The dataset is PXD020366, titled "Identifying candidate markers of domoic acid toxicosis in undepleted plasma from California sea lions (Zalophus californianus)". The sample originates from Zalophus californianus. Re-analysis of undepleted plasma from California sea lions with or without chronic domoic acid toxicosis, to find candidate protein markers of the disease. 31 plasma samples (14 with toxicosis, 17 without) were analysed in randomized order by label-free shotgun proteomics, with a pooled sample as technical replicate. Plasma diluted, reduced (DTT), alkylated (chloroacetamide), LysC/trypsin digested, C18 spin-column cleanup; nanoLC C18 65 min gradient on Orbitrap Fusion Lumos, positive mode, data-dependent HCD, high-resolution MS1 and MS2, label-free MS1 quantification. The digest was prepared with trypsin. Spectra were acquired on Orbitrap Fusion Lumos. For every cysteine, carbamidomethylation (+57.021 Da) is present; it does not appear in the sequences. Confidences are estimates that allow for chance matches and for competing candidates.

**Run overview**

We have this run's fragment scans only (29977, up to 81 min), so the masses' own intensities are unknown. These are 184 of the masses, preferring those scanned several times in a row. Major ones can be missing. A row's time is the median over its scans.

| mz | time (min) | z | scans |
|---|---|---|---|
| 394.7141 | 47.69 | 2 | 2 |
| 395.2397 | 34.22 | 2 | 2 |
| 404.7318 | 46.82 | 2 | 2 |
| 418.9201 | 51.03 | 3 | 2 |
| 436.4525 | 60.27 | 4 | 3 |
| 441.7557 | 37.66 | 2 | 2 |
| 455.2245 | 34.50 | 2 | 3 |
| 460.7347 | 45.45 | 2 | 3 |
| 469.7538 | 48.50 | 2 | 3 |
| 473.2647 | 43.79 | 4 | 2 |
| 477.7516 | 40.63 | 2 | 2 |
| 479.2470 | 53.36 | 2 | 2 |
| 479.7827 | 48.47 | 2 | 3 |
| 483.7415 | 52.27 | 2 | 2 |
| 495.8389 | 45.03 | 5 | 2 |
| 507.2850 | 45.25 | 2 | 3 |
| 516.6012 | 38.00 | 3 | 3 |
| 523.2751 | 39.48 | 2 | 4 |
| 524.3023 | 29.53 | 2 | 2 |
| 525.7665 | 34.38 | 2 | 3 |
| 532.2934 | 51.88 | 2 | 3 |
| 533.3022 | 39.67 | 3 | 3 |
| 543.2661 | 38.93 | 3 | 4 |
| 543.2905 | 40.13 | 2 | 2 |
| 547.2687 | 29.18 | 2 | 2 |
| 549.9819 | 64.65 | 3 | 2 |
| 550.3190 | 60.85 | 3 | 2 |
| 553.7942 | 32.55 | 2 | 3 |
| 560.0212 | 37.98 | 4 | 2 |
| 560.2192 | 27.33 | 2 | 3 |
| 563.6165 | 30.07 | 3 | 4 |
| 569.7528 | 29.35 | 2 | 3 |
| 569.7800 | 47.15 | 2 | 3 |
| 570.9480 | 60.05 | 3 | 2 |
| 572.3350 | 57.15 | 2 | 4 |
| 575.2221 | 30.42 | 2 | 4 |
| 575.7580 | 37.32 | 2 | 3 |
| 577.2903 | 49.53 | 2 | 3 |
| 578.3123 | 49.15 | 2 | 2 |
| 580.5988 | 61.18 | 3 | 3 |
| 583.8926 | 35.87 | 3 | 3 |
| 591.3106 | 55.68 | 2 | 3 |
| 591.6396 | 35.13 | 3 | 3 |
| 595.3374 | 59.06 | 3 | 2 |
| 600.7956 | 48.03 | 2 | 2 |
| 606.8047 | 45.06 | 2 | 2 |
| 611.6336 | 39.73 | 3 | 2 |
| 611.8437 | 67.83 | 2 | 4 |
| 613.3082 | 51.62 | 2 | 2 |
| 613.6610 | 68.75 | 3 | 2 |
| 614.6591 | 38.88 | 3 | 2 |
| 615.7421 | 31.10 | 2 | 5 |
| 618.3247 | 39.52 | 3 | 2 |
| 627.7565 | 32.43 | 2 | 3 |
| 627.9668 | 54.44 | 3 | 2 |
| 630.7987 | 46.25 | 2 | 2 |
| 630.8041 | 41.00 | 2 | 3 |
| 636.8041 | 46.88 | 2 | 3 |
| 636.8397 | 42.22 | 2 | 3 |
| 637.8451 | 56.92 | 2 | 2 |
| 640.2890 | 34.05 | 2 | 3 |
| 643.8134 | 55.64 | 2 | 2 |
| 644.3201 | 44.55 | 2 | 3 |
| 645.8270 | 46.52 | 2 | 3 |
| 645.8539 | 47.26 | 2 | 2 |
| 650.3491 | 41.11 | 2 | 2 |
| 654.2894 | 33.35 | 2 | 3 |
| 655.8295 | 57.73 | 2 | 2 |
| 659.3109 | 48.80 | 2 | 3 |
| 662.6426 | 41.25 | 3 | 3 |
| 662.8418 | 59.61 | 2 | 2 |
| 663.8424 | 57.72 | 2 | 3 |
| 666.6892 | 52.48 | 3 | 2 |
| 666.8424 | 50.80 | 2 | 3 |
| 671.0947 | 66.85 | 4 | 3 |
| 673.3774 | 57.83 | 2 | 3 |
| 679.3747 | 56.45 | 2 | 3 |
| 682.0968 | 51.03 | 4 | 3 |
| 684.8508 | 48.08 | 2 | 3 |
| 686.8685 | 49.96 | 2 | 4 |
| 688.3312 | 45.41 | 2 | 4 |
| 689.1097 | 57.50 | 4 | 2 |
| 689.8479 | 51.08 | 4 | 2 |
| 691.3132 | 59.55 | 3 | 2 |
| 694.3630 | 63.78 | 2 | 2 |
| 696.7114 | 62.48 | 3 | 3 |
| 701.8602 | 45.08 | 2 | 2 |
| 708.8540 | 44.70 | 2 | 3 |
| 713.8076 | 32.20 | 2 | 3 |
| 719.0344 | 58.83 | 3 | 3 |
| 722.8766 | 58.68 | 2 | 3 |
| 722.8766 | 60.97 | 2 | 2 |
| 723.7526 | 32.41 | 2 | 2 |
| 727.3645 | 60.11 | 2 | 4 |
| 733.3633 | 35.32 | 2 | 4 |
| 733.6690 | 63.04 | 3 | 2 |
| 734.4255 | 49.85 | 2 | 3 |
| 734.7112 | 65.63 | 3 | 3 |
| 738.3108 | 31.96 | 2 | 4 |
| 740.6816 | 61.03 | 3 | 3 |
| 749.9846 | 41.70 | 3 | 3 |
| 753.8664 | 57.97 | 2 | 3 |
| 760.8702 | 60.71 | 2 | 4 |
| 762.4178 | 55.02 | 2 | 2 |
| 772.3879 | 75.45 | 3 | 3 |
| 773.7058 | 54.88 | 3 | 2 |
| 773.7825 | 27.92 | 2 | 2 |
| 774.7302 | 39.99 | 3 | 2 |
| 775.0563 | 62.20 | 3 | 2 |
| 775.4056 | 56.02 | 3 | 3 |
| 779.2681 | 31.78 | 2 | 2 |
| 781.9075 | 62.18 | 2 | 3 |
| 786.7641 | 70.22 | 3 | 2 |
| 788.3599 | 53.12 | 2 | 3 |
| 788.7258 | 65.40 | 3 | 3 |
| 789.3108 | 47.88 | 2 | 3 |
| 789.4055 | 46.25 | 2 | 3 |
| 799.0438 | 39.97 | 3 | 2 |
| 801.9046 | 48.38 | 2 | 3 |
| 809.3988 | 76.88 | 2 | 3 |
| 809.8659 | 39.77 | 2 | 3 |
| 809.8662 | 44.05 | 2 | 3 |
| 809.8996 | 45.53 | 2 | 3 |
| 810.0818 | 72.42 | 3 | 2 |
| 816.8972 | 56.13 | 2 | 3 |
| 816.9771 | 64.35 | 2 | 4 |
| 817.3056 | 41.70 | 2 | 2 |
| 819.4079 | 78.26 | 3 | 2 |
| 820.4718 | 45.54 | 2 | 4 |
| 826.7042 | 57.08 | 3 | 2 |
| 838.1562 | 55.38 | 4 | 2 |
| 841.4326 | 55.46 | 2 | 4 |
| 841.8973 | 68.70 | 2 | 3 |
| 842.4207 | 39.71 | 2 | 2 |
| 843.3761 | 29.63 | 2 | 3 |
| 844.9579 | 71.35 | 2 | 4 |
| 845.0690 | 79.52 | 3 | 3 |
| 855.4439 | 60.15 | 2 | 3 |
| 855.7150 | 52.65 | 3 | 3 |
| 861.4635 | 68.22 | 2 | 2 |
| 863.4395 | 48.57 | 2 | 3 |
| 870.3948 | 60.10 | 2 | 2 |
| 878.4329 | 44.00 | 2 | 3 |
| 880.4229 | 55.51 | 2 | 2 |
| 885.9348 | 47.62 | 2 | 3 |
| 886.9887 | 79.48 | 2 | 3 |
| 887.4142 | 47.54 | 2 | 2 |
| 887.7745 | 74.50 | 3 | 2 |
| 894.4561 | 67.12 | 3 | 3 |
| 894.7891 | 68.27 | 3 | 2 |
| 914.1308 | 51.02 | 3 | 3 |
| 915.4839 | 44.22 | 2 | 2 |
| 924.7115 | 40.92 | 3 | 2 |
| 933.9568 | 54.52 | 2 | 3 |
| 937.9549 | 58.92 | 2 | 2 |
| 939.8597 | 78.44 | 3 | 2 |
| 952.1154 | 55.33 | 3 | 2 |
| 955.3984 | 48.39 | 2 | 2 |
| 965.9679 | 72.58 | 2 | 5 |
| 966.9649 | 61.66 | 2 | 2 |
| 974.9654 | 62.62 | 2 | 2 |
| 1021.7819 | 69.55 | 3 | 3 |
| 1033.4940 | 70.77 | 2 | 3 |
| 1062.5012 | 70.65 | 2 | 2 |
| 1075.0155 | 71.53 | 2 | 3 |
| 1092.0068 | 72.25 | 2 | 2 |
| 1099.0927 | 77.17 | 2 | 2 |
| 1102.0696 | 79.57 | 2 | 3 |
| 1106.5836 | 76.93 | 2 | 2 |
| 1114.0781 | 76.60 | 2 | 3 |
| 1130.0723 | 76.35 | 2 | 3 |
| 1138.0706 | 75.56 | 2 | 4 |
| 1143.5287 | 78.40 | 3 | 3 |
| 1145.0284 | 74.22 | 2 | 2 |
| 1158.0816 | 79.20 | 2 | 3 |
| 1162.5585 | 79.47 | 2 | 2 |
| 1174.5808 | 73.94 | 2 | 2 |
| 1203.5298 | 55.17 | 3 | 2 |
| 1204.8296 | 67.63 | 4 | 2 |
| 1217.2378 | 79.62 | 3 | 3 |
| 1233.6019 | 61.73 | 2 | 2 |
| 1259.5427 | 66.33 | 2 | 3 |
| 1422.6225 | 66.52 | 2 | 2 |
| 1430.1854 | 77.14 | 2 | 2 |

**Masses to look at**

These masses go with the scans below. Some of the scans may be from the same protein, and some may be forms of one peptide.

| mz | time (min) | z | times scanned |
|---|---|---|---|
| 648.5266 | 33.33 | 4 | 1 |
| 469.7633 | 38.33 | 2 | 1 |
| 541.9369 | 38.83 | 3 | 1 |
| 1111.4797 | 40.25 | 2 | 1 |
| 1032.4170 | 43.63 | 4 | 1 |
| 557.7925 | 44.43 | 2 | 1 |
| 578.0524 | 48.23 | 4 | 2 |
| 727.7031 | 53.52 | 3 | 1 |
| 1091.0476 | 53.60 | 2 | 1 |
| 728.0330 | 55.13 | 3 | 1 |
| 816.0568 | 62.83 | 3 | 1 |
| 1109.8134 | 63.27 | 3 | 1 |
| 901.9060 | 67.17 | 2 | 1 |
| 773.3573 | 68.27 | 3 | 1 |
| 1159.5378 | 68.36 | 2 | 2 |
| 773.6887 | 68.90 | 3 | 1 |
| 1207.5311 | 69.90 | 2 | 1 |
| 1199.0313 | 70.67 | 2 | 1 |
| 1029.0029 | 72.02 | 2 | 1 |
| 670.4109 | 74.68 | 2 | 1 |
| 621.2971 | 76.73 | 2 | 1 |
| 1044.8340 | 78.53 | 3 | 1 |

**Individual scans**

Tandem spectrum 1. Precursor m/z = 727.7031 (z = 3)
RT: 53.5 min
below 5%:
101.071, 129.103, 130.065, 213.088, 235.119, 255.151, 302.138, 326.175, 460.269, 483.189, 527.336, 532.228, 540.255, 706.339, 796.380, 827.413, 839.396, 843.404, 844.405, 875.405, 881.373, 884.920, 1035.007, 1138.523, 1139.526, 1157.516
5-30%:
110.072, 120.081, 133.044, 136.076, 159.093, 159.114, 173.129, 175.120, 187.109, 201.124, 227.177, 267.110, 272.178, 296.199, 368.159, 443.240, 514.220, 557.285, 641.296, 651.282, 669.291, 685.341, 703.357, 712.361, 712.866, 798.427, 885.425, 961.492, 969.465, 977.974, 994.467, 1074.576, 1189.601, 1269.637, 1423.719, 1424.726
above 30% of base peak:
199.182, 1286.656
Ranked matches: {"LISVDTEHPDIYLQNGPNR": "99%"}
Protein: Ceruloplasmin (LOC113918504, A0A6J2CG19)
Labelled peaks:
imm. Q 101.071
imm. H 110.072
imm. Y 136.076
internal-SV-CO 159.114
internal-IS-CO 173.129
y1+ 175.120
internal-SV 187.109
a2+ 199.182
internal-IS 201.124
internal-PD 213.088
b2+ 227.177
internal-HP 235.119
internal-EH 267.110
b3-H2O+ 296.199
internal-SVD 302.138
internal-PDI 326.175
internal-TEH 368.159
y4+ 443.240
internal-DTEH 483.189
y5-NH3+ 540.255
y5+ 557.285
y6+ 685.341
y12-H2O++ 703.357
y12++ 712.361
y12++ 13C 712.866
y7+ 798.427
y14++ 827.413
y15++ 884.920
y15++ 13C 885.425
y8+ 961.492
y17-NH3++ 969.465
y17++ 977.974
y9+ 1074.576
y10+ 1189.601
y11-NH3+ 1269.637
y11+ 1286.656
y12+ 1423.719
y12+ 13C 1424.726

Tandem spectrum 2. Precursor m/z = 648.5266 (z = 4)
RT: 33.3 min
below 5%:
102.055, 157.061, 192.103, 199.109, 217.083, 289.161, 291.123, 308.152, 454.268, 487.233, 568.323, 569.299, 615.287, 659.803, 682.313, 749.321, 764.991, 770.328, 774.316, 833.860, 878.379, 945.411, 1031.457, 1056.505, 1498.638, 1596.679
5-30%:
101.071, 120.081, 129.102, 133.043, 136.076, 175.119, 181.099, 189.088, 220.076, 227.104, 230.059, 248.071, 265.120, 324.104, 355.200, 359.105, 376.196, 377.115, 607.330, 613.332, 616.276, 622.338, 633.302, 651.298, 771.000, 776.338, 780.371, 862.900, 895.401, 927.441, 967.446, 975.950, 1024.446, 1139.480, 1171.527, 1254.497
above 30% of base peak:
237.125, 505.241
Ranked matches: {"TYCSEPEKVDKDDEDFQESNR": "99%"}
Protein: Ceruloplasmin (LOC113918504, A0A6J2CG19)
Labelled peaks:
imm. Q 101.071
imm. E 102.055
imm. F 120.081
imm. C(cam) 133.043
imm. Y 136.076
y1+ 175.119
internal-SE-CO 189.088
internal-EP-CO 199.109
internal-SE 217.083
internal-CS-CO 220.076
internal-EP 227.104
internal-CS-H2O 230.059
a2+ 237.125
internal-CS 248.071
b2+ 265.120
y2+ 289.161
y5-H2O++ 308.152
internal-YC 324.104
internal-PEK 355.200
internal-CSE-H2O 359.105
y3+ 376.196
internal-CSE 377.115
internal-PEKV 454.268
y4-H2O+ 487.233
y4+ 505.241
internal-PEKVD 569.299
y5-H2O+ 615.287
y5-NH3+ 616.276
y5+ 633.302
y12++ 749.321
y19+++ 776.338
y6+ 780.371
y14++ 862.900
y7-NH3+ 878.379
y7+ 895.401
y16-NH3++ 967.446
y16++ 975.950
y8+ 1024.446
y17-H2O++ 1031.457
y9+ 1139.480
y10+ 1254.497
y13+ 1596.679

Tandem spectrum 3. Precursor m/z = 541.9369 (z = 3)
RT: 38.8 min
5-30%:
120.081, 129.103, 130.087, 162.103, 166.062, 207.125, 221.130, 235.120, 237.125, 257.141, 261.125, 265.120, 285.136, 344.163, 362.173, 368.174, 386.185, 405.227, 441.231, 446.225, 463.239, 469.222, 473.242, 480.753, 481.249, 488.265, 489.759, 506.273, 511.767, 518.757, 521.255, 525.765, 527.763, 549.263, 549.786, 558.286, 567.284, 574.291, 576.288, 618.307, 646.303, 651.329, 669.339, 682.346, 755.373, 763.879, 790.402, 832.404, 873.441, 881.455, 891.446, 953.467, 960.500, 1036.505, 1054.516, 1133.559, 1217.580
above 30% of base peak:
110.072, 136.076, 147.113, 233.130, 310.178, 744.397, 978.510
Ranked matches: {"PYTFHPHGITYYK": "99%"}
Protein: Ceruloplasmin (LOC113918504, A0A6J2CG19)
Labelled peaks:
imm. H 110.072
imm. F 120.081
y1-H2O+ 129.103
y1-NH3+ 130.087
imm. Y 136.076
y1+ 147.113
internal-HP-CO 207.125
a2+ 233.130
internal-HP 235.120
y3++ 237.125
internal-FH-CO 257.141
b2+ 261.125
internal-YT 265.120
internal-FH 285.136
y2+ 310.178
b3-H2O+ 344.163
b3+ 362.173
internal-TFH-H2O 368.174
internal-TFH 386.185
internal-PHGI 405.227
y7++ 441.231
b8++ 469.222
y3+ 473.242
y8-H2O++ 480.753
y8-NH3++ 481.249
y8++ 489.759
internal-PHGIT 506.273
b9++ 525.765
y9++ 558.286
b10-H2O++ 567.284
y4+ 574.291
b10++ 576.288
a5+ 618.307
b5+ 646.303
internal-PHGITY 669.339
y11++ 682.346
y6+ 744.397
y12-NH3++ 755.373
y12++ 763.879
y7+ 881.455
y8-H2O+ 960.500
y8+ 978.510
b10-H2O+ 1133.559

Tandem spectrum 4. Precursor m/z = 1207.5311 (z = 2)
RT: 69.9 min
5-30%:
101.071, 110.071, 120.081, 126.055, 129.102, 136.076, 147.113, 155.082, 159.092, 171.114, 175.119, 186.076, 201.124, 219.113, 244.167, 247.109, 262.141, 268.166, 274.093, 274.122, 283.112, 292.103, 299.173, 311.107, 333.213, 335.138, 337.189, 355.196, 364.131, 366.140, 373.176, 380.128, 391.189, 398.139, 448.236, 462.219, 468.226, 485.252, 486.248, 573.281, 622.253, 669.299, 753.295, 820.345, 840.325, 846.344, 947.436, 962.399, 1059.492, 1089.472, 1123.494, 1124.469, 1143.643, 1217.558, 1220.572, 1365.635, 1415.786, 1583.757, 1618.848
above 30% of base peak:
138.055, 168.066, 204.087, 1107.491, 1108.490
Ranked matches: {"M[+15.9949]YSVNGYAFGSLPGLSMCAEDK as its M+1 isotope": "95%"}
Protein: Ceruloplasmin (LOC113918504, A0A6J2CG19)
Labelled peaks:
imm. F 120.081
y1-H2O+ 129.102
imm. Y 136.076
y1+ 147.113
b2-CH4SO+ 247.109
y2+ 262.141
internal-LPG 268.166
a2+ 283.112
b2+ 311.107
internal-NGY 335.138
internal-GSLP 355.196
y3-H2O+ 373.176
b3-H2O+ 380.128
y3+ 391.189
b3+ 398.139
y4+ 462.219
y5+ 622.253
y6+ 753.295
y7+ 840.325
y10-H2O+ 1089.472
y10+ 1107.491
y10+ 13C 1108.490
y11+ 1220.572

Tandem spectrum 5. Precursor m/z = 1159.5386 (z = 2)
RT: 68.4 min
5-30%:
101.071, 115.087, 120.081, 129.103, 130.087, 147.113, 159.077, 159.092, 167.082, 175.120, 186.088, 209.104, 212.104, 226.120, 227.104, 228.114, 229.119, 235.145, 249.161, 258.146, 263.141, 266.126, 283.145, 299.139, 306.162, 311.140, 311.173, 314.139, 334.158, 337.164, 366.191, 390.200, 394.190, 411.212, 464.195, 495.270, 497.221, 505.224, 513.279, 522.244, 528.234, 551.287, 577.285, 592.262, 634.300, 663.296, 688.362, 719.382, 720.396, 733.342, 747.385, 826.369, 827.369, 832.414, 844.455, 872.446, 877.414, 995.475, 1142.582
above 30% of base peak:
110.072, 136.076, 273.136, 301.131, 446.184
Ranked matches: {"HYYIGIIETTWDYASDNEK": "99%"}
Protein: Ceruloplasmin (LOC113918504, A0A6J2CG19)
Labelled peaks:
imm. H 110.072
y1-H2O+ 129.103
y1-NH3+ 130.087
imm. Y 136.076
y1+ 147.113
internal-AS 159.077
imm. W 159.092
y2-H2O+ 258.146
a2+ 273.136
b2+ 301.131
y3+ 390.200
b3-H2O+ 446.184
b3+ 464.195
y4+ 505.224
b4+ 577.285
y5+ 592.262
b5+ 634.300
y6+ 663.296
b6+ 747.385
y7+ 826.369
y7+ 13C 827.369

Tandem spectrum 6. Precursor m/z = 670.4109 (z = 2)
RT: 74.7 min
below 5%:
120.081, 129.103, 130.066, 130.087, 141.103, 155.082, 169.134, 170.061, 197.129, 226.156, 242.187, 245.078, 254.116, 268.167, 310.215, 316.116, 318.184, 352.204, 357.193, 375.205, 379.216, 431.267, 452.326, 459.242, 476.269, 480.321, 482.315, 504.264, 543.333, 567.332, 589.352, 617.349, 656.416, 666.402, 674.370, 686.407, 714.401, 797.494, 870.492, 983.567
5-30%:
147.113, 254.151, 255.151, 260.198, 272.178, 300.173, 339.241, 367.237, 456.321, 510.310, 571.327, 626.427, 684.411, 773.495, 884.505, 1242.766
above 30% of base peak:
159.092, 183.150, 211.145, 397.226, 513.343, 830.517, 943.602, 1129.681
Ranked matches: {"PIWLGFLGPVIK": "99%"}
Protein: Ceruloplasmin (LOC113918504, A0A6J2CG19)
Labelled peaks:
imm. F 120.081
y1-H2O+ 129.103
y1-NH3+ 130.087
y1+ 147.113
internal-GP 155.082
imm. W 159.092
internal-PV-CO 169.134
a2+ 183.150
internal-PV 197.129
b2+ 211.145
y2-H2O+ 242.187
internal-GPV 254.151
y2+ 260.198
internal-LGP 268.167
internal-IW-CO 272.178
internal-IW 300.173
internal-PVI 310.215
internal-LGF 318.184
internal-WLG 357.193
internal-LGPV 367.237
internal-GFLG 375.205
b3-H2O+ 379.216
b3+ 397.226
internal-LGFL 431.267
y4+ 456.321
a4+ 482.315
internal-WLGF 504.264
b4+ 510.310
y5+ 513.343
b5+ 567.332
y6+ 626.427
a6+ 686.407
b6+ 714.401
y7+ 773.495
y8+ 830.517
b8+ 884.505
y9+ 943.602
y10+ 1129.681
y11+ 1242.766

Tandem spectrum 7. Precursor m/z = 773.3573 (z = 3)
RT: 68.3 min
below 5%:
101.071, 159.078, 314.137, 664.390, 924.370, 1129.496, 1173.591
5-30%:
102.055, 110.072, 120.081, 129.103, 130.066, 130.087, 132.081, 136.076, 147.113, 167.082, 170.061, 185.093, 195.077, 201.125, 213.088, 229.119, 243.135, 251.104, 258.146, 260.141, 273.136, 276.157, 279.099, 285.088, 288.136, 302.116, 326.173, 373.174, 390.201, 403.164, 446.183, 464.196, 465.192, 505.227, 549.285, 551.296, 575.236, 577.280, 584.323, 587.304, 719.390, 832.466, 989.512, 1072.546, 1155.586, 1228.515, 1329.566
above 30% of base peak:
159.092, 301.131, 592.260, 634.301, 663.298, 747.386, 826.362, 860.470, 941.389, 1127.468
The same neutral mass as scan 5, at another charge and at about the same time. The peaks in common include that scan's b5+, b6+, y1+, y3+, y4+, y5+, y6+ and y7+.
Ranked matches: {"HYYIGIIETTWDYASDNEK": "99%"}
Protein: Ceruloplasmin (LOC113918504, A0A6J2CG19)
Labelled peaks:
imm. E 102.055
imm. H 110.072
y1-H2O+ 129.103
y1-NH3+ 130.087
imm. Y 136.076
y1+ 147.113
internal-AS 159.078
imm. W 159.092
internal-IE 243.135
internal-DY-CO 251.104
y2-H2O+ 258.146
internal-TW-CO 260.141
a2+ 273.136
y2+ 276.157
internal-DY 279.099
internal-TW 288.136
b2+ 301.131
internal-WD 302.116
y3-NH3+ 373.174
y3+ 390.201
internal-TWD 403.164
b3-H2O+ 446.183
b3+ 464.196
y4+ 505.227
a4+ 549.285
y5-NH3+ 575.236
b4+ 577.280
b10-H2O++ 587.304
y5+ 592.260
b5+ 634.301
y6+ 663.298
a6+ 719.390
b6+ 747.386
y7+ 826.362
b7+ 860.470
y8-NH3+ 924.370
y8+ 941.389
b8+ 989.512
b9-H2O+ 1072.546
y9+ 1127.468
b10-H2O+ 1173.591
y10+ 1228.515
y11+ 1329.566

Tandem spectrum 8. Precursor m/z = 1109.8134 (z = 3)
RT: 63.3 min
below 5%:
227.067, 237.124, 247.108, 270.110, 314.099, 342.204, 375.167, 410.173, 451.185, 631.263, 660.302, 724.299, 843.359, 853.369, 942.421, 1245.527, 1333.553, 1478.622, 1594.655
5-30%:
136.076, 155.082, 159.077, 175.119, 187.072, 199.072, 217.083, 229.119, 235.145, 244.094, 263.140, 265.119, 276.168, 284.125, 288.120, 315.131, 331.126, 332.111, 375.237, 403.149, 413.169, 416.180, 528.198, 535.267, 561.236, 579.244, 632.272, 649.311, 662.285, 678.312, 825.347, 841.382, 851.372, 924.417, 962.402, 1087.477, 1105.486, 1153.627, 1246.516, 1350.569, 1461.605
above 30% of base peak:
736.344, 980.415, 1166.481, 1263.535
Ranked matches: {"VYTGEQYTYILDASEDQSPGEEDSNCVTR as its M+1 isotope": "98%"}
Protein: Ceruloplasmin (LOC113918504, A0A6J2CG19)
Labelled peaks:
imm. Y 136.076
internal-PG 155.082
internal-TG 159.077
y1+ 175.119
internal-GE 187.072
internal-SE-H2O 199.072
internal-SE 217.083
internal-LD 229.119
a2+ 235.145
internal-YT-CO 237.124
internal-DQ 244.094
internal-YT-H2O 247.108
b2+ 263.140
internal-YT 265.119
internal-TGE-H2O 270.110
y2+ 276.168
internal-PGE 284.125
internal-TGE 288.120
internal-SED-H2O 314.099
internal-GEQ 315.131
internal-DQS 331.126
internal-SED 332.111
internal-ILD 342.204
y3+ 375.237
internal-DASE 403.149
internal-PGEE 413.169
internal-TGEQ 416.180
internal-YTGE 451.185
internal-PGEED 528.198
y4+ 535.267
y11++ 632.272
y5+ 649.311
b6-H2O+ 660.302
b6+ 678.312
y6+ 736.344
b7+ 841.382
y7+ 851.372
b8-H2O+ 924.417
b8+ 942.421
y8-H2O+ 962.402
y8+ 980.415
b9-H2O+ 1087.477
b9+ 1105.486
y10+ 1166.481
y11-H2O+ 1245.527
y11-NH3+ 1246.516
y11+ 1263.535
y12+ 1350.569
y13-NH3+ 1461.605
y13+ 1478.622

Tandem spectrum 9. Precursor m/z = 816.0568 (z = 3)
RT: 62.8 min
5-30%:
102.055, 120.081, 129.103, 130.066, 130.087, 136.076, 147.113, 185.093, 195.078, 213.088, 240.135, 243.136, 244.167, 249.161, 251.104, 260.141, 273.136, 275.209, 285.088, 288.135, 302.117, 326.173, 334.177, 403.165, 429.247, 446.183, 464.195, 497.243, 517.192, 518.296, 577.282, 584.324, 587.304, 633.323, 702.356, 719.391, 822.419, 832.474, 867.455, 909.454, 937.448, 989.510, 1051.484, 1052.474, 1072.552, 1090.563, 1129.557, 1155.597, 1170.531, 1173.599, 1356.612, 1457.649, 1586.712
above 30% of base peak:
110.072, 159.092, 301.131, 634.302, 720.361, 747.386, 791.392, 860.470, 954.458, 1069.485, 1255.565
Against scan 5, the neutral mass is about 128.09 Da heavier. Recurring here: that scan's b2+, b3+, b4+, b5+, b6+ and y1+. Shifted by that mass: scan 5's y3+ to 518.296 (y4+ here), y4+ to 633.323 (y5+ here), y5+ to 720.361 (y6+ here), y6+ to 791.392 (y7+ here), y7+ to 954.458 (y8+ here).
Ranked matches: {"HYYIGIIETTWDYASDNEKK": "99%"}
Protein: Ceruloplasmin (LOC113918504, A0A6J2CG19)
Labelled peaks:
imm. E 102.055
imm. H 110.072
y1-H2O+ 129.103
y1-NH3+ 130.087
imm. Y 136.076
y1+ 147.113
imm. W 159.092
internal-IE 243.136
internal-TW-CO 260.141
a2+ 273.136
y2+ 275.209
internal-TW 288.135
b2+ 301.131
internal-WD 302.117
internal-YIG 334.177
internal-TWD 403.165
b3-H2O+ 446.183
b3+ 464.195
internal-YYIG 497.243
y4+ 518.296
b4+ 577.282
b10-H2O++ 587.304
y5+ 633.323
b5+ 634.302
a6+ 719.391
y6+ 720.361
b6+ 747.386
y7+ 791.392
a7+ 832.474
b7+ 860.470
y8+ 954.458
b8+ 989.510
y9-H2O+ 1051.484
y9+ 1069.485
b9-H2O+ 1072.552
b9+ 1090.563
b10-H2O+ 1173.599
y10+ 1255.565
y11+ 1356.612
y12+ 1457.649
y13+ 1586.712

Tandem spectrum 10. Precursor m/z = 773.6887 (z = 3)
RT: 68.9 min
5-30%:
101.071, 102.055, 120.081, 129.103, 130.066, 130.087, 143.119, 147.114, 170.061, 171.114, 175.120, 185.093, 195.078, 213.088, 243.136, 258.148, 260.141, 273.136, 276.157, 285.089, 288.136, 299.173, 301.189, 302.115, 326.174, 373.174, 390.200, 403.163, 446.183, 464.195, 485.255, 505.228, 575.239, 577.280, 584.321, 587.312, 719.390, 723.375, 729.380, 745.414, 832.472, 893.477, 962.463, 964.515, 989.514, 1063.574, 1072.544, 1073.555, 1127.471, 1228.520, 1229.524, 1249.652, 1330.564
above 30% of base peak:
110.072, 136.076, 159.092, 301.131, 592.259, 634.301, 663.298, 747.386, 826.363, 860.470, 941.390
Ranked matches: {"HYYIGIIETTWDYASDNEK as its M+1 isotope": "90%"}
Protein: Ceruloplasmin (LOC113918504, A0A6J2CG19)
Labelled peaks:
imm. E 102.055
imm. H 110.072
y1-H2O+ 129.103
y1-NH3+ 130.087
imm. Y 136.076
internal-IG-CO 143.119
y1+ 147.114
imm. W 159.092
internal-IG 171.114
internal-IE 243.136
y2-H2O+ 258.148
internal-TW-CO 260.141
a2+ 273.136
y2+ 276.157
internal-TW 288.136
b2+ 301.131
internal-WD 302.115
y3-NH3+ 373.174
y3+ 390.200
internal-TWD 403.163
b3-H2O+ 446.183
b3+ 464.195
y4+ 505.228
y5-NH3+ 575.239
b4+ 577.280
y5+ 592.259
b5+ 634.301
y6+ 663.298
a6+ 719.390
b6-H2O+ 729.380
b6+ 747.386
y7+ 826.363
a7+ 832.472
b7+ 860.470
y8+ 941.390
b8+ 989.514
b9-H2O+ 1072.544
b9-H2O+ 13C 1073.555
y9+ 1127.471
y10+ 1228.520
y10+ 13C 1229.524

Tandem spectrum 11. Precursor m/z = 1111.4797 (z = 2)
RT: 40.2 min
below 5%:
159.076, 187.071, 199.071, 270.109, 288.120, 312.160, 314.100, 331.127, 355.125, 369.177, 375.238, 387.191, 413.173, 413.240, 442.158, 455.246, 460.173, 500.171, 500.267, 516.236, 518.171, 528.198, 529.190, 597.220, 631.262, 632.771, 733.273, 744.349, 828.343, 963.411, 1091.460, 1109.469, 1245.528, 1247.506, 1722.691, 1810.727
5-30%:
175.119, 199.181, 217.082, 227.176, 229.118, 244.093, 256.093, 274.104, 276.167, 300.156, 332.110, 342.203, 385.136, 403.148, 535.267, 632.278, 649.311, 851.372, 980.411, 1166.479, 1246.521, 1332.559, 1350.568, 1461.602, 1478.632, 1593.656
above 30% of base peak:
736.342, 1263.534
Ranked matches: {"ILDASEDQSPGEEDSNCVTR": "99%"}
Protein: Ceruloplasmin (LOC113918504, A0A6J2CG19)
Labelled peaks:
internal-AS 159.076
y1+ 175.119
internal-DA 187.071
internal-SE-H2O 199.071
a2+ 199.181
internal-SE 217.082
b2+ 227.176
internal-LD 229.118
internal-DQ 244.093
internal-DAS-H2O 256.093
internal-ASE-H2O 270.109
internal-DAS 274.104
y2+ 276.167
internal-ASE 288.120
internal-LDA 300.156
internal-SED-H2O 314.100
internal-DQS 331.127
internal-SED 332.110
b3+ 342.203
y3+ 375.238
internal-LDAS 387.191
internal-DASE 403.148
b4+ 413.240
internal-SEDQ 460.173
b5+ 500.267
internal-PGEED 528.198
y4+ 535.267
y11++ 632.278
y5+ 649.311
y6+ 736.342
b7+ 744.349
y7+ 851.372
y8+ 980.411
y9-H2O+ 1091.460
y9+ 1109.469
y10+ 1166.479
y11-H2O+ 1245.528
y11-NH3+ 1246.521
y11+ 1263.534
y12-H2O+ 1332.559
y12+ 1350.568
y13-NH3+ 1461.602
y13+ 1478.632
y14+ 1593.656
y15+ 1722.691

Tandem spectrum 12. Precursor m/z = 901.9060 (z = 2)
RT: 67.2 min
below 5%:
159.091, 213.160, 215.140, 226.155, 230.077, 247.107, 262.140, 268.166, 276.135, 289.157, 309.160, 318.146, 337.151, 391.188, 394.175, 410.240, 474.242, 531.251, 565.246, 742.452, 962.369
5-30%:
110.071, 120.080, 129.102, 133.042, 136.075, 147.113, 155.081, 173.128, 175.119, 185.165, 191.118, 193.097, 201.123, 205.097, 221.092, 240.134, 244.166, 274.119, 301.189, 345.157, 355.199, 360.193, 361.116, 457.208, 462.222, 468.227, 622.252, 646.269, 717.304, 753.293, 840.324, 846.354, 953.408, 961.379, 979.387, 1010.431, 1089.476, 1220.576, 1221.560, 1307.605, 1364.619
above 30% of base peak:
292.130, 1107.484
Ranked matches: {"GYAFGSLPGLSMCAEDK": "99%"}
Protein: Ceruloplasmin (LOC113918504, A0A6J2CG19)
Labelled peaks:
imm. F 120.080
y1-H2O+ 129.102
imm. C(cam) 133.042
imm. Y 136.075
y1+ 147.113
internal-PG 155.081
internal-SL-CO 173.128
a2+ 193.097
internal-SL 201.123
internal-FG 205.097
b2+ 221.092
y2+ 262.140
internal-LPG 268.166
b3-H2O+ 274.119
internal-AFG 276.135
b3+ 292.130
internal-GSLP 355.199
y3+ 391.188
y4+ 462.222
b6-H2O+ 565.246
y5+ 622.252
internal-PGLSMC 646.269
y6+ 753.293
y7+ 840.324
y8+ 953.408
y9+ 1010.431
y10-H2O+ 1089.476
y10+ 1107.484
y11+ 1220.576
y12+ 1307.605
y13+ 1364.619

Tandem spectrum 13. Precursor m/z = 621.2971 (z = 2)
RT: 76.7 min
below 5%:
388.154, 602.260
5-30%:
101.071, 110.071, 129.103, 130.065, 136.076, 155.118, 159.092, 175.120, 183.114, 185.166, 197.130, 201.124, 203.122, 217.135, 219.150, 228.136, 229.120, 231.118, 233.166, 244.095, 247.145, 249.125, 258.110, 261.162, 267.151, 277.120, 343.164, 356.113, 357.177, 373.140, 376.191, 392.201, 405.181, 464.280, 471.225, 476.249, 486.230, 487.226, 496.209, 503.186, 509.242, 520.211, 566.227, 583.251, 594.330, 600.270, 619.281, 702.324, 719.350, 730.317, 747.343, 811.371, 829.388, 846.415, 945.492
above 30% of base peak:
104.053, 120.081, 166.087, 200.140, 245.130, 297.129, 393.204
Ranked matches: {"NIDQEFVVMF": "99%"}
Protein: Ceruloplasmin (LOC113918504, A0A6J2CG19)
Labelled peaks:
imm. Q 101.071
imm. M 104.053
imm. F 120.081
y1+ 166.087
a2+ 200.140
internal-ID-CO 201.124
internal-VM-CO 203.122
internal-FV-CO 219.150
b2+ 228.136
internal-ID 229.120
internal-VM 231.118
internal-DQ 244.095
internal-FV 247.145
internal-EF-CO 249.125
internal-QE 258.110
internal-EF 277.120
y2+ 297.129
b3+ 343.164
internal-IDQ 357.177
internal-DQE 373.140
internal-EFV 376.191
internal-QEF 405.181
b4+ 471.225
internal-DQEF 520.211
b5-NH3+ 583.251
b5+ 600.270
b6-NH3+ 730.317
b6+ 747.343
b7-NH3+ 829.388
b7+ 846.415
b8+ 945.492

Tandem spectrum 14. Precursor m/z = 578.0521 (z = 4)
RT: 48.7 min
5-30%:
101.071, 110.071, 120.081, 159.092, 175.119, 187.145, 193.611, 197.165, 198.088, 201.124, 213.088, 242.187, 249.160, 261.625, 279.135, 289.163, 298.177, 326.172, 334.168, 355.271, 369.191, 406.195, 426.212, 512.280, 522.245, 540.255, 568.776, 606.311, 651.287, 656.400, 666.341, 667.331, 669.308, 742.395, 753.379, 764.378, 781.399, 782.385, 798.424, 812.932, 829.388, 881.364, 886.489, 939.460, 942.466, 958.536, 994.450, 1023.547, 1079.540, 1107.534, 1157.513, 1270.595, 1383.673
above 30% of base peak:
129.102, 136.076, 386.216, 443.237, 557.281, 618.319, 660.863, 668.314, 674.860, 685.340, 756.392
Against scan 1, the neutral mass is about 128.09 Da heavier. Shared peaks include scan 1's y1+, y4+, y5+, y6+ and y7+. Shifted by that mass: that scan's b2+ to 355.271 (b3+ here).
Ranked matches: {"KLISVDTEHPDIYLQNGPNR": "99%"}
Protein: Ceruloplasmin (LOC113918504, A0A6J2CG19)
Labelled peaks:
imm. Q 101.071
imm. H 110.071
imm. Y 136.076
y1+ 175.119
y3++ 193.611
internal-IS 201.124
internal-PD 213.088
b2+ 242.187
y2+ 289.163
internal-PDI 326.172
b3+ 355.271
y3-NH3+ 369.191
y3+ 386.216
y4-NH3+ 426.212
y4+ 443.237
b9++ 512.280
y5-NH3+ 540.255
y5+ 557.281
b11++ 618.319
b6+ 656.400
b12-NH3++ 666.341
y6-NH3+ 668.314
b12++ 674.860
y6+ 685.340
b13++ 756.392
y7-NH3+ 781.399
y7+ 798.424
b14++ 812.932
b8+ 886.489
b9+ 1023.547
Likely co-fragmented peptide: QSWFTVSGDK, charge 2, m/z 577.78; its peaks: y4+ 406.195, y6+ 606.311, y7+ 753.379, y8+ 939.460

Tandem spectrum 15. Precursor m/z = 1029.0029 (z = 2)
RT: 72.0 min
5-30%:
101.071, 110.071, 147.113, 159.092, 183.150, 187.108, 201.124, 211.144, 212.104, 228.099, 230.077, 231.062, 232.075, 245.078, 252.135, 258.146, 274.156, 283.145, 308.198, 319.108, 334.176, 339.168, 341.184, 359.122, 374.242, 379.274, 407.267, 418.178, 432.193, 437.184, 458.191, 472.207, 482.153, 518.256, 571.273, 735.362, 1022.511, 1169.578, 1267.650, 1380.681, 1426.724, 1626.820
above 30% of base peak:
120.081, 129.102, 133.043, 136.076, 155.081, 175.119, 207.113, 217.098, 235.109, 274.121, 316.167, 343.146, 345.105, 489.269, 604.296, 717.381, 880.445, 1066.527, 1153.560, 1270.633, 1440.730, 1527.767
Ranked matches: {"FSVVDENLSWYLDDNIK": "90%"}
Protein: Ceruloplasmin (LOC113918504, A0A6J2CG19)
Labelled peaks:
imm. F 120.081
y1-H2O+ 129.102
imm. Y 136.076
y1+ 147.113
imm. W 159.092
a2+ 207.113
b2-H2O+ 217.098
b2+ 235.109
b3-H2O+ 316.167
b3+ 334.176
internal-DDN 345.105
internal-DEN 359.122
y3+ 374.242
internal-SWY 437.184
internal-VDEN 458.191
internal-DENL 472.207
y4+ 489.269
y5+ 604.296
y6+ 717.381
y7+ 880.445
y8+ 1066.527
y9+ 1153.560
y11+ 1380.681

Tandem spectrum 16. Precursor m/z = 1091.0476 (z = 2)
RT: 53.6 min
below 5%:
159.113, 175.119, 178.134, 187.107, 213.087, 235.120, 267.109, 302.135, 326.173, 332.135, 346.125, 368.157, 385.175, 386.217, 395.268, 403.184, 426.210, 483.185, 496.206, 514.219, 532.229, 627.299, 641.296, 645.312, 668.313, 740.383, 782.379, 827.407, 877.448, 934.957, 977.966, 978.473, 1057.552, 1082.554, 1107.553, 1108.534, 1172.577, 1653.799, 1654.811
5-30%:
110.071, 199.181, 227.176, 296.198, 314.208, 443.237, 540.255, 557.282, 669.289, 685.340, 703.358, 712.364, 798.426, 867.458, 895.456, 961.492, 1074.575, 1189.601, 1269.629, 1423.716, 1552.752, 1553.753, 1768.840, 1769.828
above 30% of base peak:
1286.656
The same neutral mass as scan 1, in a different charge state and at about the same time. Recurring here: that scan's y8+, y9+, y10+, y11+, y12+, y12++, y14++ and y17++.
Ranked matches: {"LISVDTEHPDIYLQNGPNR": "99%"}
Protein: Ceruloplasmin (LOC113918504, A0A6J2CG19)
Labelled peaks:
imm. H 110.071
internal-SV-CO 159.113
y1+ 175.119
internal-SV 187.107
a2+ 199.181
internal-PD 213.087
b2+ 227.176
internal-HP 235.120
internal-EH 267.109
b3-H2O+ 296.198
internal-SVD 302.135
b3+ 314.208
internal-PDI 326.173
internal-DTE 346.125
internal-TEH 368.157
y3+ 386.217
b4-H2O+ 395.268
internal-SVDT 403.184
y4-NH3+ 426.210
y4+ 443.237
internal-DTEH 483.185
y5-NH3+ 540.255
y5+ 557.282
y6-NH3+ 668.313
y6+ 685.340
y12-H2O++ 703.358
y12++ 712.364
b7-H2O+ 740.383
y7+ 798.426
y14++ 827.407
a8+ 867.458
b8-H2O+ 877.448
b8+ 895.456
y8+ 961.492
y17++ 977.966
y17++ 13C 978.473
y9-NH3+ 1057.552
y9+ 1074.575
p-NH3++ 1082.554
y10-NH3+ 1172.577
y10+ 1189.601
y11-NH3+ 1269.629
y11+ 1286.656
y12+ 1423.716
y13+ 1552.752
y13+ 13C 1553.753
y14+ 1653.799
y14+ 13C 1654.811
y15+ 1768.840

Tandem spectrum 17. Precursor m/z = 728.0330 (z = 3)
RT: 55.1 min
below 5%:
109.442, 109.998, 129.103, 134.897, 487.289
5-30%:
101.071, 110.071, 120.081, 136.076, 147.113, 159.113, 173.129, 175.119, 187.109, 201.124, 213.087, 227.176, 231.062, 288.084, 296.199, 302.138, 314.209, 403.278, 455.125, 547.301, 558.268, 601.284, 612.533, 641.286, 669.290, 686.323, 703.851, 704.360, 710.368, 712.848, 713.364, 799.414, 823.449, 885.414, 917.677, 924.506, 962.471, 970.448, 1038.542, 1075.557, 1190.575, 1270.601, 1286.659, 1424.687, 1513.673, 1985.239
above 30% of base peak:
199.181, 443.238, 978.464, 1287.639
Compared with scan 1, this peptide measures about 0.99 Da heavier. The peaks in common include that scan's b2+, y1+ and y4+. Shifted by that mass: that scan's y5+ to 558.268, y6+ to 686.323, y7+ to 799.414, y8+ to 962.471, y9+ to 1075.557.
Ranked matches: {"LISVDTEHPDIYLQN[+0.9840]GPNR": "98%"}
Protein: Ceruloplasmin (LOC113918504, A0A6J2CG19)
Labelled peaks:
imm. Q 101.071
imm. H 110.071
imm. Y 136.076
internal-SV-CO 159.113
internal-IS-CO 173.129
y1+ 175.119
internal-SV 187.109
a2+ 199.181
internal-IS 201.124
internal-PD 213.087
b2+ 227.176
b3-H2O+ 296.199
internal-SVD 302.138
b3+ 314.209
y4+ 443.238
y5+ 558.268
y6-NH3+ 669.290
y6+ 686.323
y12-H2O++ 703.851
y12++ 712.848
y7+ 799.414
y15++ 885.414
y8+ 962.471
y17++ 978.464
y9+ 1075.557
y10+ 1190.575
y11-NH3+ 1270.601
y11+ 1287.639
y12+ 1424.687

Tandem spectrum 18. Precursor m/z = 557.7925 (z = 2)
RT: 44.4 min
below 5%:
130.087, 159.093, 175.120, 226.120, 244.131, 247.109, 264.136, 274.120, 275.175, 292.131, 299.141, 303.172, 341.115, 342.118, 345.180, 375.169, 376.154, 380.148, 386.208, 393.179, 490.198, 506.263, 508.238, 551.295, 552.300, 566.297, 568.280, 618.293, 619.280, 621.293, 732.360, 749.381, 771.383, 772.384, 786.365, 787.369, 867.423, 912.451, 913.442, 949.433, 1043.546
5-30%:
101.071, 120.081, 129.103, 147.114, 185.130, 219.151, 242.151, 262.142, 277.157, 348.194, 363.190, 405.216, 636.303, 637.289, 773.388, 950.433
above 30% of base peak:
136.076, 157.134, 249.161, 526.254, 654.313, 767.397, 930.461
Ranked matches: {"ALYLQYTDK": "99%"}
Protein: Ceruloplasmin (LOC113918504, A0A6J2CG19)
Labelled peaks:
imm. Q 101.071
y1-H2O+ 129.103
y1-NH3+ 130.087
imm. Y 136.076
y1+ 147.114
a2+ 157.134
b2+ 185.130
internal-LQ 242.151
y2-H2O+ 244.131
internal-LY-CO 249.161
y2+ 262.142
internal-QY-CO 264.136
internal-LY 277.157
internal-QY 292.131
y3-H2O+ 345.180
b3+ 348.194
y3+ 363.190
internal-QYT-H2O 375.169
internal-YTD 380.148
internal-QYT 393.179
internal-YLQ 405.216
internal-LQYT 506.263
y4-H2O+ 508.238
y4+ 526.254
internal-YLQY 568.280
y5-H2O+ 636.303
y5-NH3+ 637.289
y5+ 654.313
y6-H2O+ 749.381
y6+ 767.397
y7-H2O+ 912.451
y7-NH3+ 913.442
y7+ 930.461
y8+ 1043.546

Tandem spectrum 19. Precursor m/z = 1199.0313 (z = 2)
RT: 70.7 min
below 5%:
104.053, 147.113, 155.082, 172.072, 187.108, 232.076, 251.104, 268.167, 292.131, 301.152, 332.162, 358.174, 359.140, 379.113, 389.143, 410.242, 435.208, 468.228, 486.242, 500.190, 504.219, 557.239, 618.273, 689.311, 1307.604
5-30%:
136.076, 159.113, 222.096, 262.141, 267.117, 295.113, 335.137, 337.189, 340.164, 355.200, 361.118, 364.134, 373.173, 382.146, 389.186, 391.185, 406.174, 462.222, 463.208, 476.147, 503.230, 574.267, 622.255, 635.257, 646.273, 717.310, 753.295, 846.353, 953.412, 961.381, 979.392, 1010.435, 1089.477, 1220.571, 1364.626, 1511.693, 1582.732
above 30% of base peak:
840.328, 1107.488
Compared with scan 12, this peptide measures about 594.25 Da heavier. Shared peaks include scan 12's y6+, y7+, y8+, y9+, y10+, y11+, y12+ and y13+.
Ranked matches: {"MYSVNGYAFGSLPGLSMCAEDK": "99%"}
Protein: Ceruloplasmin (LOC113918504, A0A6J2CG19)
Labelled peaks:
imm. M 104.053
imm. Y 136.076
y1+ 147.113
internal-PG 155.082
internal-SV-CO 159.113
internal-NG 172.072
internal-SV 187.108
internal-CA 232.076
internal-YS 251.104
y2+ 262.141
a2+ 267.117
internal-LPG 268.167
internal-GYA 292.131
b2+ 295.113
internal-SVN 301.152
internal-NGY 335.137
internal-GSLP 355.200
internal-SVNG 358.174
internal-CAE 361.118
b3-H2O+ 364.134
y3-H2O+ 373.173
internal-SMC 379.113
b3+ 382.146
internal-GLSM 389.186
y3+ 391.185
internal-NGYA 406.174
y4+ 462.222
b4-H2O+ 463.208
internal-CAED 476.147
internal-PGLSM 486.242
y5+ 622.255
b6-NH3+ 635.257
internal-PGLSMC 646.273
y6+ 753.295
y7+ 840.328
y8+ 953.412
y9+ 1010.435
y10-H2O+ 1089.477
y10+ 1107.488
y11+ 1220.571
y12+ 1307.604
y13+ 1364.626
y14+ 1511.693
y15+ 1582.732

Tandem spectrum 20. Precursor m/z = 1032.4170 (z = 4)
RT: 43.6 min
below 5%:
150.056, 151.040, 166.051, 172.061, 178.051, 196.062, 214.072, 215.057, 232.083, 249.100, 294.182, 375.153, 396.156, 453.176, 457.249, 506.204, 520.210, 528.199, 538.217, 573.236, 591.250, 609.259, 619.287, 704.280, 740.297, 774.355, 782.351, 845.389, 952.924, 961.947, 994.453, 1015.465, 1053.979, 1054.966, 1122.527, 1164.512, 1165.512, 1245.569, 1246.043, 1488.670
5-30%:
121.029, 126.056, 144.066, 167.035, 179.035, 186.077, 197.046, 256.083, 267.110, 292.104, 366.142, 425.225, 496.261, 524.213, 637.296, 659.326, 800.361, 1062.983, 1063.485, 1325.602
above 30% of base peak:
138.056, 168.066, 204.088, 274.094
Ranked matches: no reliable match

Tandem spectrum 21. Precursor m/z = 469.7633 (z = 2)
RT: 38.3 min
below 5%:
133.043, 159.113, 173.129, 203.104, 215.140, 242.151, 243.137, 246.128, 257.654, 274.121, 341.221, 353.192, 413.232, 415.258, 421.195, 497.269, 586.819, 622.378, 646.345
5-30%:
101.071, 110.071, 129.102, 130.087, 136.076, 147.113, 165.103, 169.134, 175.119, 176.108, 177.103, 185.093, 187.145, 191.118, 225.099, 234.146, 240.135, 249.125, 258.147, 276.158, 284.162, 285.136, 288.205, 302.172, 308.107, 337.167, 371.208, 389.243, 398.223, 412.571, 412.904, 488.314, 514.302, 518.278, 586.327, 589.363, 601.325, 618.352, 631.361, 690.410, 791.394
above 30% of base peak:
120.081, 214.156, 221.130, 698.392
Ranked matches: {"TFTTVIEK": "99%"}
Protein: Ceruloplasmin (LOC113918504, A0A6J2CG19)
Labelled peaks:
imm. F 120.081
y1-H2O+ 129.102
y1-NH3+ 130.087
y1+ 147.113
a2+ 221.130
b2+ 249.125
y2-H2O+ 258.147
y2+ 276.158
internal-TTV-H2O 284.162
internal-TTV 302.172
y3+ 389.243
internal-TTVI 415.258
y4+ 488.314
y5+ 589.363
y6+ 690.410

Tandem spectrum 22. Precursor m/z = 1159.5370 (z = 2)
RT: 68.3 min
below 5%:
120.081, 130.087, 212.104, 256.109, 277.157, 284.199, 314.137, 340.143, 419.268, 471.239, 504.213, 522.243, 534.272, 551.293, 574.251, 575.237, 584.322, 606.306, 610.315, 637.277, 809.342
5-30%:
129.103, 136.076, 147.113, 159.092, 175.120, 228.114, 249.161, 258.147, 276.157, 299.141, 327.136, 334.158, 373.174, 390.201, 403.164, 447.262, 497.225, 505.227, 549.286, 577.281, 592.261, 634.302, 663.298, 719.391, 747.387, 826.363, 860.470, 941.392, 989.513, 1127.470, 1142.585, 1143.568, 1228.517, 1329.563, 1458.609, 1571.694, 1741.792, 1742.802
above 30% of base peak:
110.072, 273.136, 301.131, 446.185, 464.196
The same precursor as scan 5 and at about the same time. Shared peaks include that scan's b5+, b6+, y1+, y3+, y4+, y5+, y6+ and y7+.
Ranked matches: {"HYYIGIIETTWDYASDNEK": "99%"}
Protein: Ceruloplasmin (LOC113918504, A0A6J2CG19)
Labelled peaks:
imm. H 110.072
y1-H2O+ 129.103
y1-NH3+ 130.087
imm. Y 136.076
y1+ 147.113
imm. W 159.092
internal-YI-CO 249.161
y2-H2O+ 258.147
a2+ 273.136
y2+ 276.157
internal-YI 277.157
internal-IGI 284.199
internal-YY-CO 299.141
b2+ 301.131
internal-YY 327.136
y3-NH3+ 373.174
y3+ 390.201
internal-TWD 403.164
b3-H2O+ 446.185
internal-YIGI 447.262
b3+ 464.196
internal-TTWD 504.213
y4+ 505.227
a4+ 549.286
y5-H2O+ 574.251
y5-NH3+ 575.237
b4+ 577.281
y5+ 592.261
a5+ 606.306
b5+ 634.302
y6+ 663.298
a6+ 719.391
b6+ 747.387
y7-NH3+ 809.342
y7+ 826.363
b7+ 860.470
y8+ 941.392
b8+ 989.513
y9+ 1127.470
y10+ 1228.517
y11+ 1329.563
y12+ 1458.609
y13+ 1571.694
y15+ 1741.792
y15+ 13C 1742.802

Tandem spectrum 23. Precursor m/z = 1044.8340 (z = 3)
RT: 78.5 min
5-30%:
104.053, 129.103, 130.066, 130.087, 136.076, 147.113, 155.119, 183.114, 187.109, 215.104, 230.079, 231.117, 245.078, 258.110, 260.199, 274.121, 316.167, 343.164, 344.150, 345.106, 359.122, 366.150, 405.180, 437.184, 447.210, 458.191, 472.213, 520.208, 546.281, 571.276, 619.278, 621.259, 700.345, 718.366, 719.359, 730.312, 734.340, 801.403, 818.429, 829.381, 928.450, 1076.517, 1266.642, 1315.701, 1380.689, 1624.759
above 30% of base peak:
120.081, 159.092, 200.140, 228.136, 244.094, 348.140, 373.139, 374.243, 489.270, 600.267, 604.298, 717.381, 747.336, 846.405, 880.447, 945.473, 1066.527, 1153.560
Relative to scan 15, the neutral mass is about 1075.49 Da heavier. Recurring here: that scan's y3+, y4+, y5+, y6+, y7+, y8+, y9+ and y11+.
Ranked matches: {"NIDQEFVVMFSVVDENLSWYLDDNIK": "99%"}
Protein: Ceruloplasmin (LOC113918504, A0A6J2CG19)
Labelled peaks:
imm. M 104.053
imm. F 120.081
y1-H2O+ 129.103
y1-NH3+ 130.087
imm. Y 136.076
y1+ 147.113
imm. W 159.092
internal-SV 187.109
a2+ 200.140
internal-VD 215.104
b2+ 228.136
internal-DN 230.079
internal-VM 231.117
internal-DQ 244.094
internal-DE 245.078
internal-QE 258.110
y2+ 260.199
internal-SW 274.121
b3+ 343.164
internal-VDE 344.150
internal-DDN 345.106
internal-MFS-H2O 348.140
internal-DEN 359.122
internal-MFS 366.150
internal-DQE 373.139
y3+ 374.243
internal-QEF 405.180
internal-SWY 437.184
internal-VDEN 458.191
y4+ 489.270
internal-DQEF 520.208
b5+ 600.267
y5+ 604.298
y6+ 717.381
b6-NH3+ 730.312
b6+ 747.336
b7-NH3+ 829.381
b7+ 846.405
y7+ 880.447
b8-NH3+ 928.450
b8+ 945.473
y8+ 1066.527
b9+ 1076.517
y9+ 1153.560
y10+ 1266.642
y11+ 1380.689
y13+ 1624.759

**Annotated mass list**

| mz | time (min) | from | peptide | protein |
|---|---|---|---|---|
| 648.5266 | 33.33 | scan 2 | TYCSEPEKVDKDDEDFQESNR | Ceruloplasmin (A0A6J2CG19) |
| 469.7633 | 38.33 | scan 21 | TFTTVIEK | Ceruloplasmin (A0A6J2CG19) |
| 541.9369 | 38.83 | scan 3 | PYTFHPHGITYYK | Ceruloplasmin (A0A6J2CG19) |
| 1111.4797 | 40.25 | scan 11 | ILDASEDQSPGEEDSNCVTR | Ceruloplasmin (A0A6J2CG19) |
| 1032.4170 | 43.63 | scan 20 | no label | - |
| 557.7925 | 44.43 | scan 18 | ALYLQYTDK | Ceruloplasmin (A0A6J2CG19) |
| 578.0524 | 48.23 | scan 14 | KLISVDTEHPDIYLQNGPNR | Ceruloplasmin (A0A6J2CG19) |
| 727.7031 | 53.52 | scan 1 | LISVDTEHPDIYLQNGPNR | Ceruloplasmin (A0A6J2CG19) |
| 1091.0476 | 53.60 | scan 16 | LISVDTEHPDIYLQNGPNR | Ceruloplasmin (A0A6J2CG19) |
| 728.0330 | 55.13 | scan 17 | LISVDTEHPDIYLQN[+0.9840]GPNR | Ceruloplasmin (A0A6J2CG19) |
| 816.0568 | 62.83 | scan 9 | HYYIGIIETTWDYASDNEKK | Ceruloplasmin (A0A6J2CG19) |
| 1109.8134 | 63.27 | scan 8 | VYTGEQYTYILDASEDQSPGEEDSNCVTR as its M+1 isotope | Ceruloplasmin (A0A6J2CG19) |
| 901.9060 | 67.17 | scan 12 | GYAFGSLPGLSMCAEDK | Ceruloplasmin (A0A6J2CG19) |
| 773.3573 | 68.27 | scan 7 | HYYIGIIETTWDYASDNEK | Ceruloplasmin (A0A6J2CG19) |
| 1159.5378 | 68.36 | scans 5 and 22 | HYYIGIIETTWDYASDNEK | Ceruloplasmin (A0A6J2CG19) |
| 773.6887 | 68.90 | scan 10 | HYYIGIIETTWDYASDNEK as its M+1 isotope | Ceruloplasmin (A0A6J2CG19) |
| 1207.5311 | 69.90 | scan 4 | M[+15.9949]YSVNGYAFGSLPGLSMCAEDK as its M+1 isotope | Ceruloplasmin (A0A6J2CG19) |
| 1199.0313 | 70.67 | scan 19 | MYSVNGYAFGSLPGLSMCAEDK | Ceruloplasmin (A0A6J2CG19) |
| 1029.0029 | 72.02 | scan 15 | FSVVDENLSWYLDDNIK | Ceruloplasmin (A0A6J2CG19) |
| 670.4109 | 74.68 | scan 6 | PIWLGFLGPVIK | Ceruloplasmin (A0A6J2CG19) |
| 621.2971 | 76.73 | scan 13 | NIDQEFVVMF | Ceruloplasmin (A0A6J2CG19) |
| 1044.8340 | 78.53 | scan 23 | NIDQEFVVMFSVVDENLSWYLDDNIK | Ceruloplasmin (A0A6J2CG19) |

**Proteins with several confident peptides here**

- Scans 1, 2, 3, 4, 5, 6, 7, 8, 9, 10, 11, 12, 13, 14, 15, 16, 17, 18, 19, 21, 22 and 23: 16 peptides of Ceruloplasmin (LOC113918504, A0A6J2CG19). These scans cover residues 23-61, 69-97, 115-127, 148-176 and 211-279 of its 1065 residues.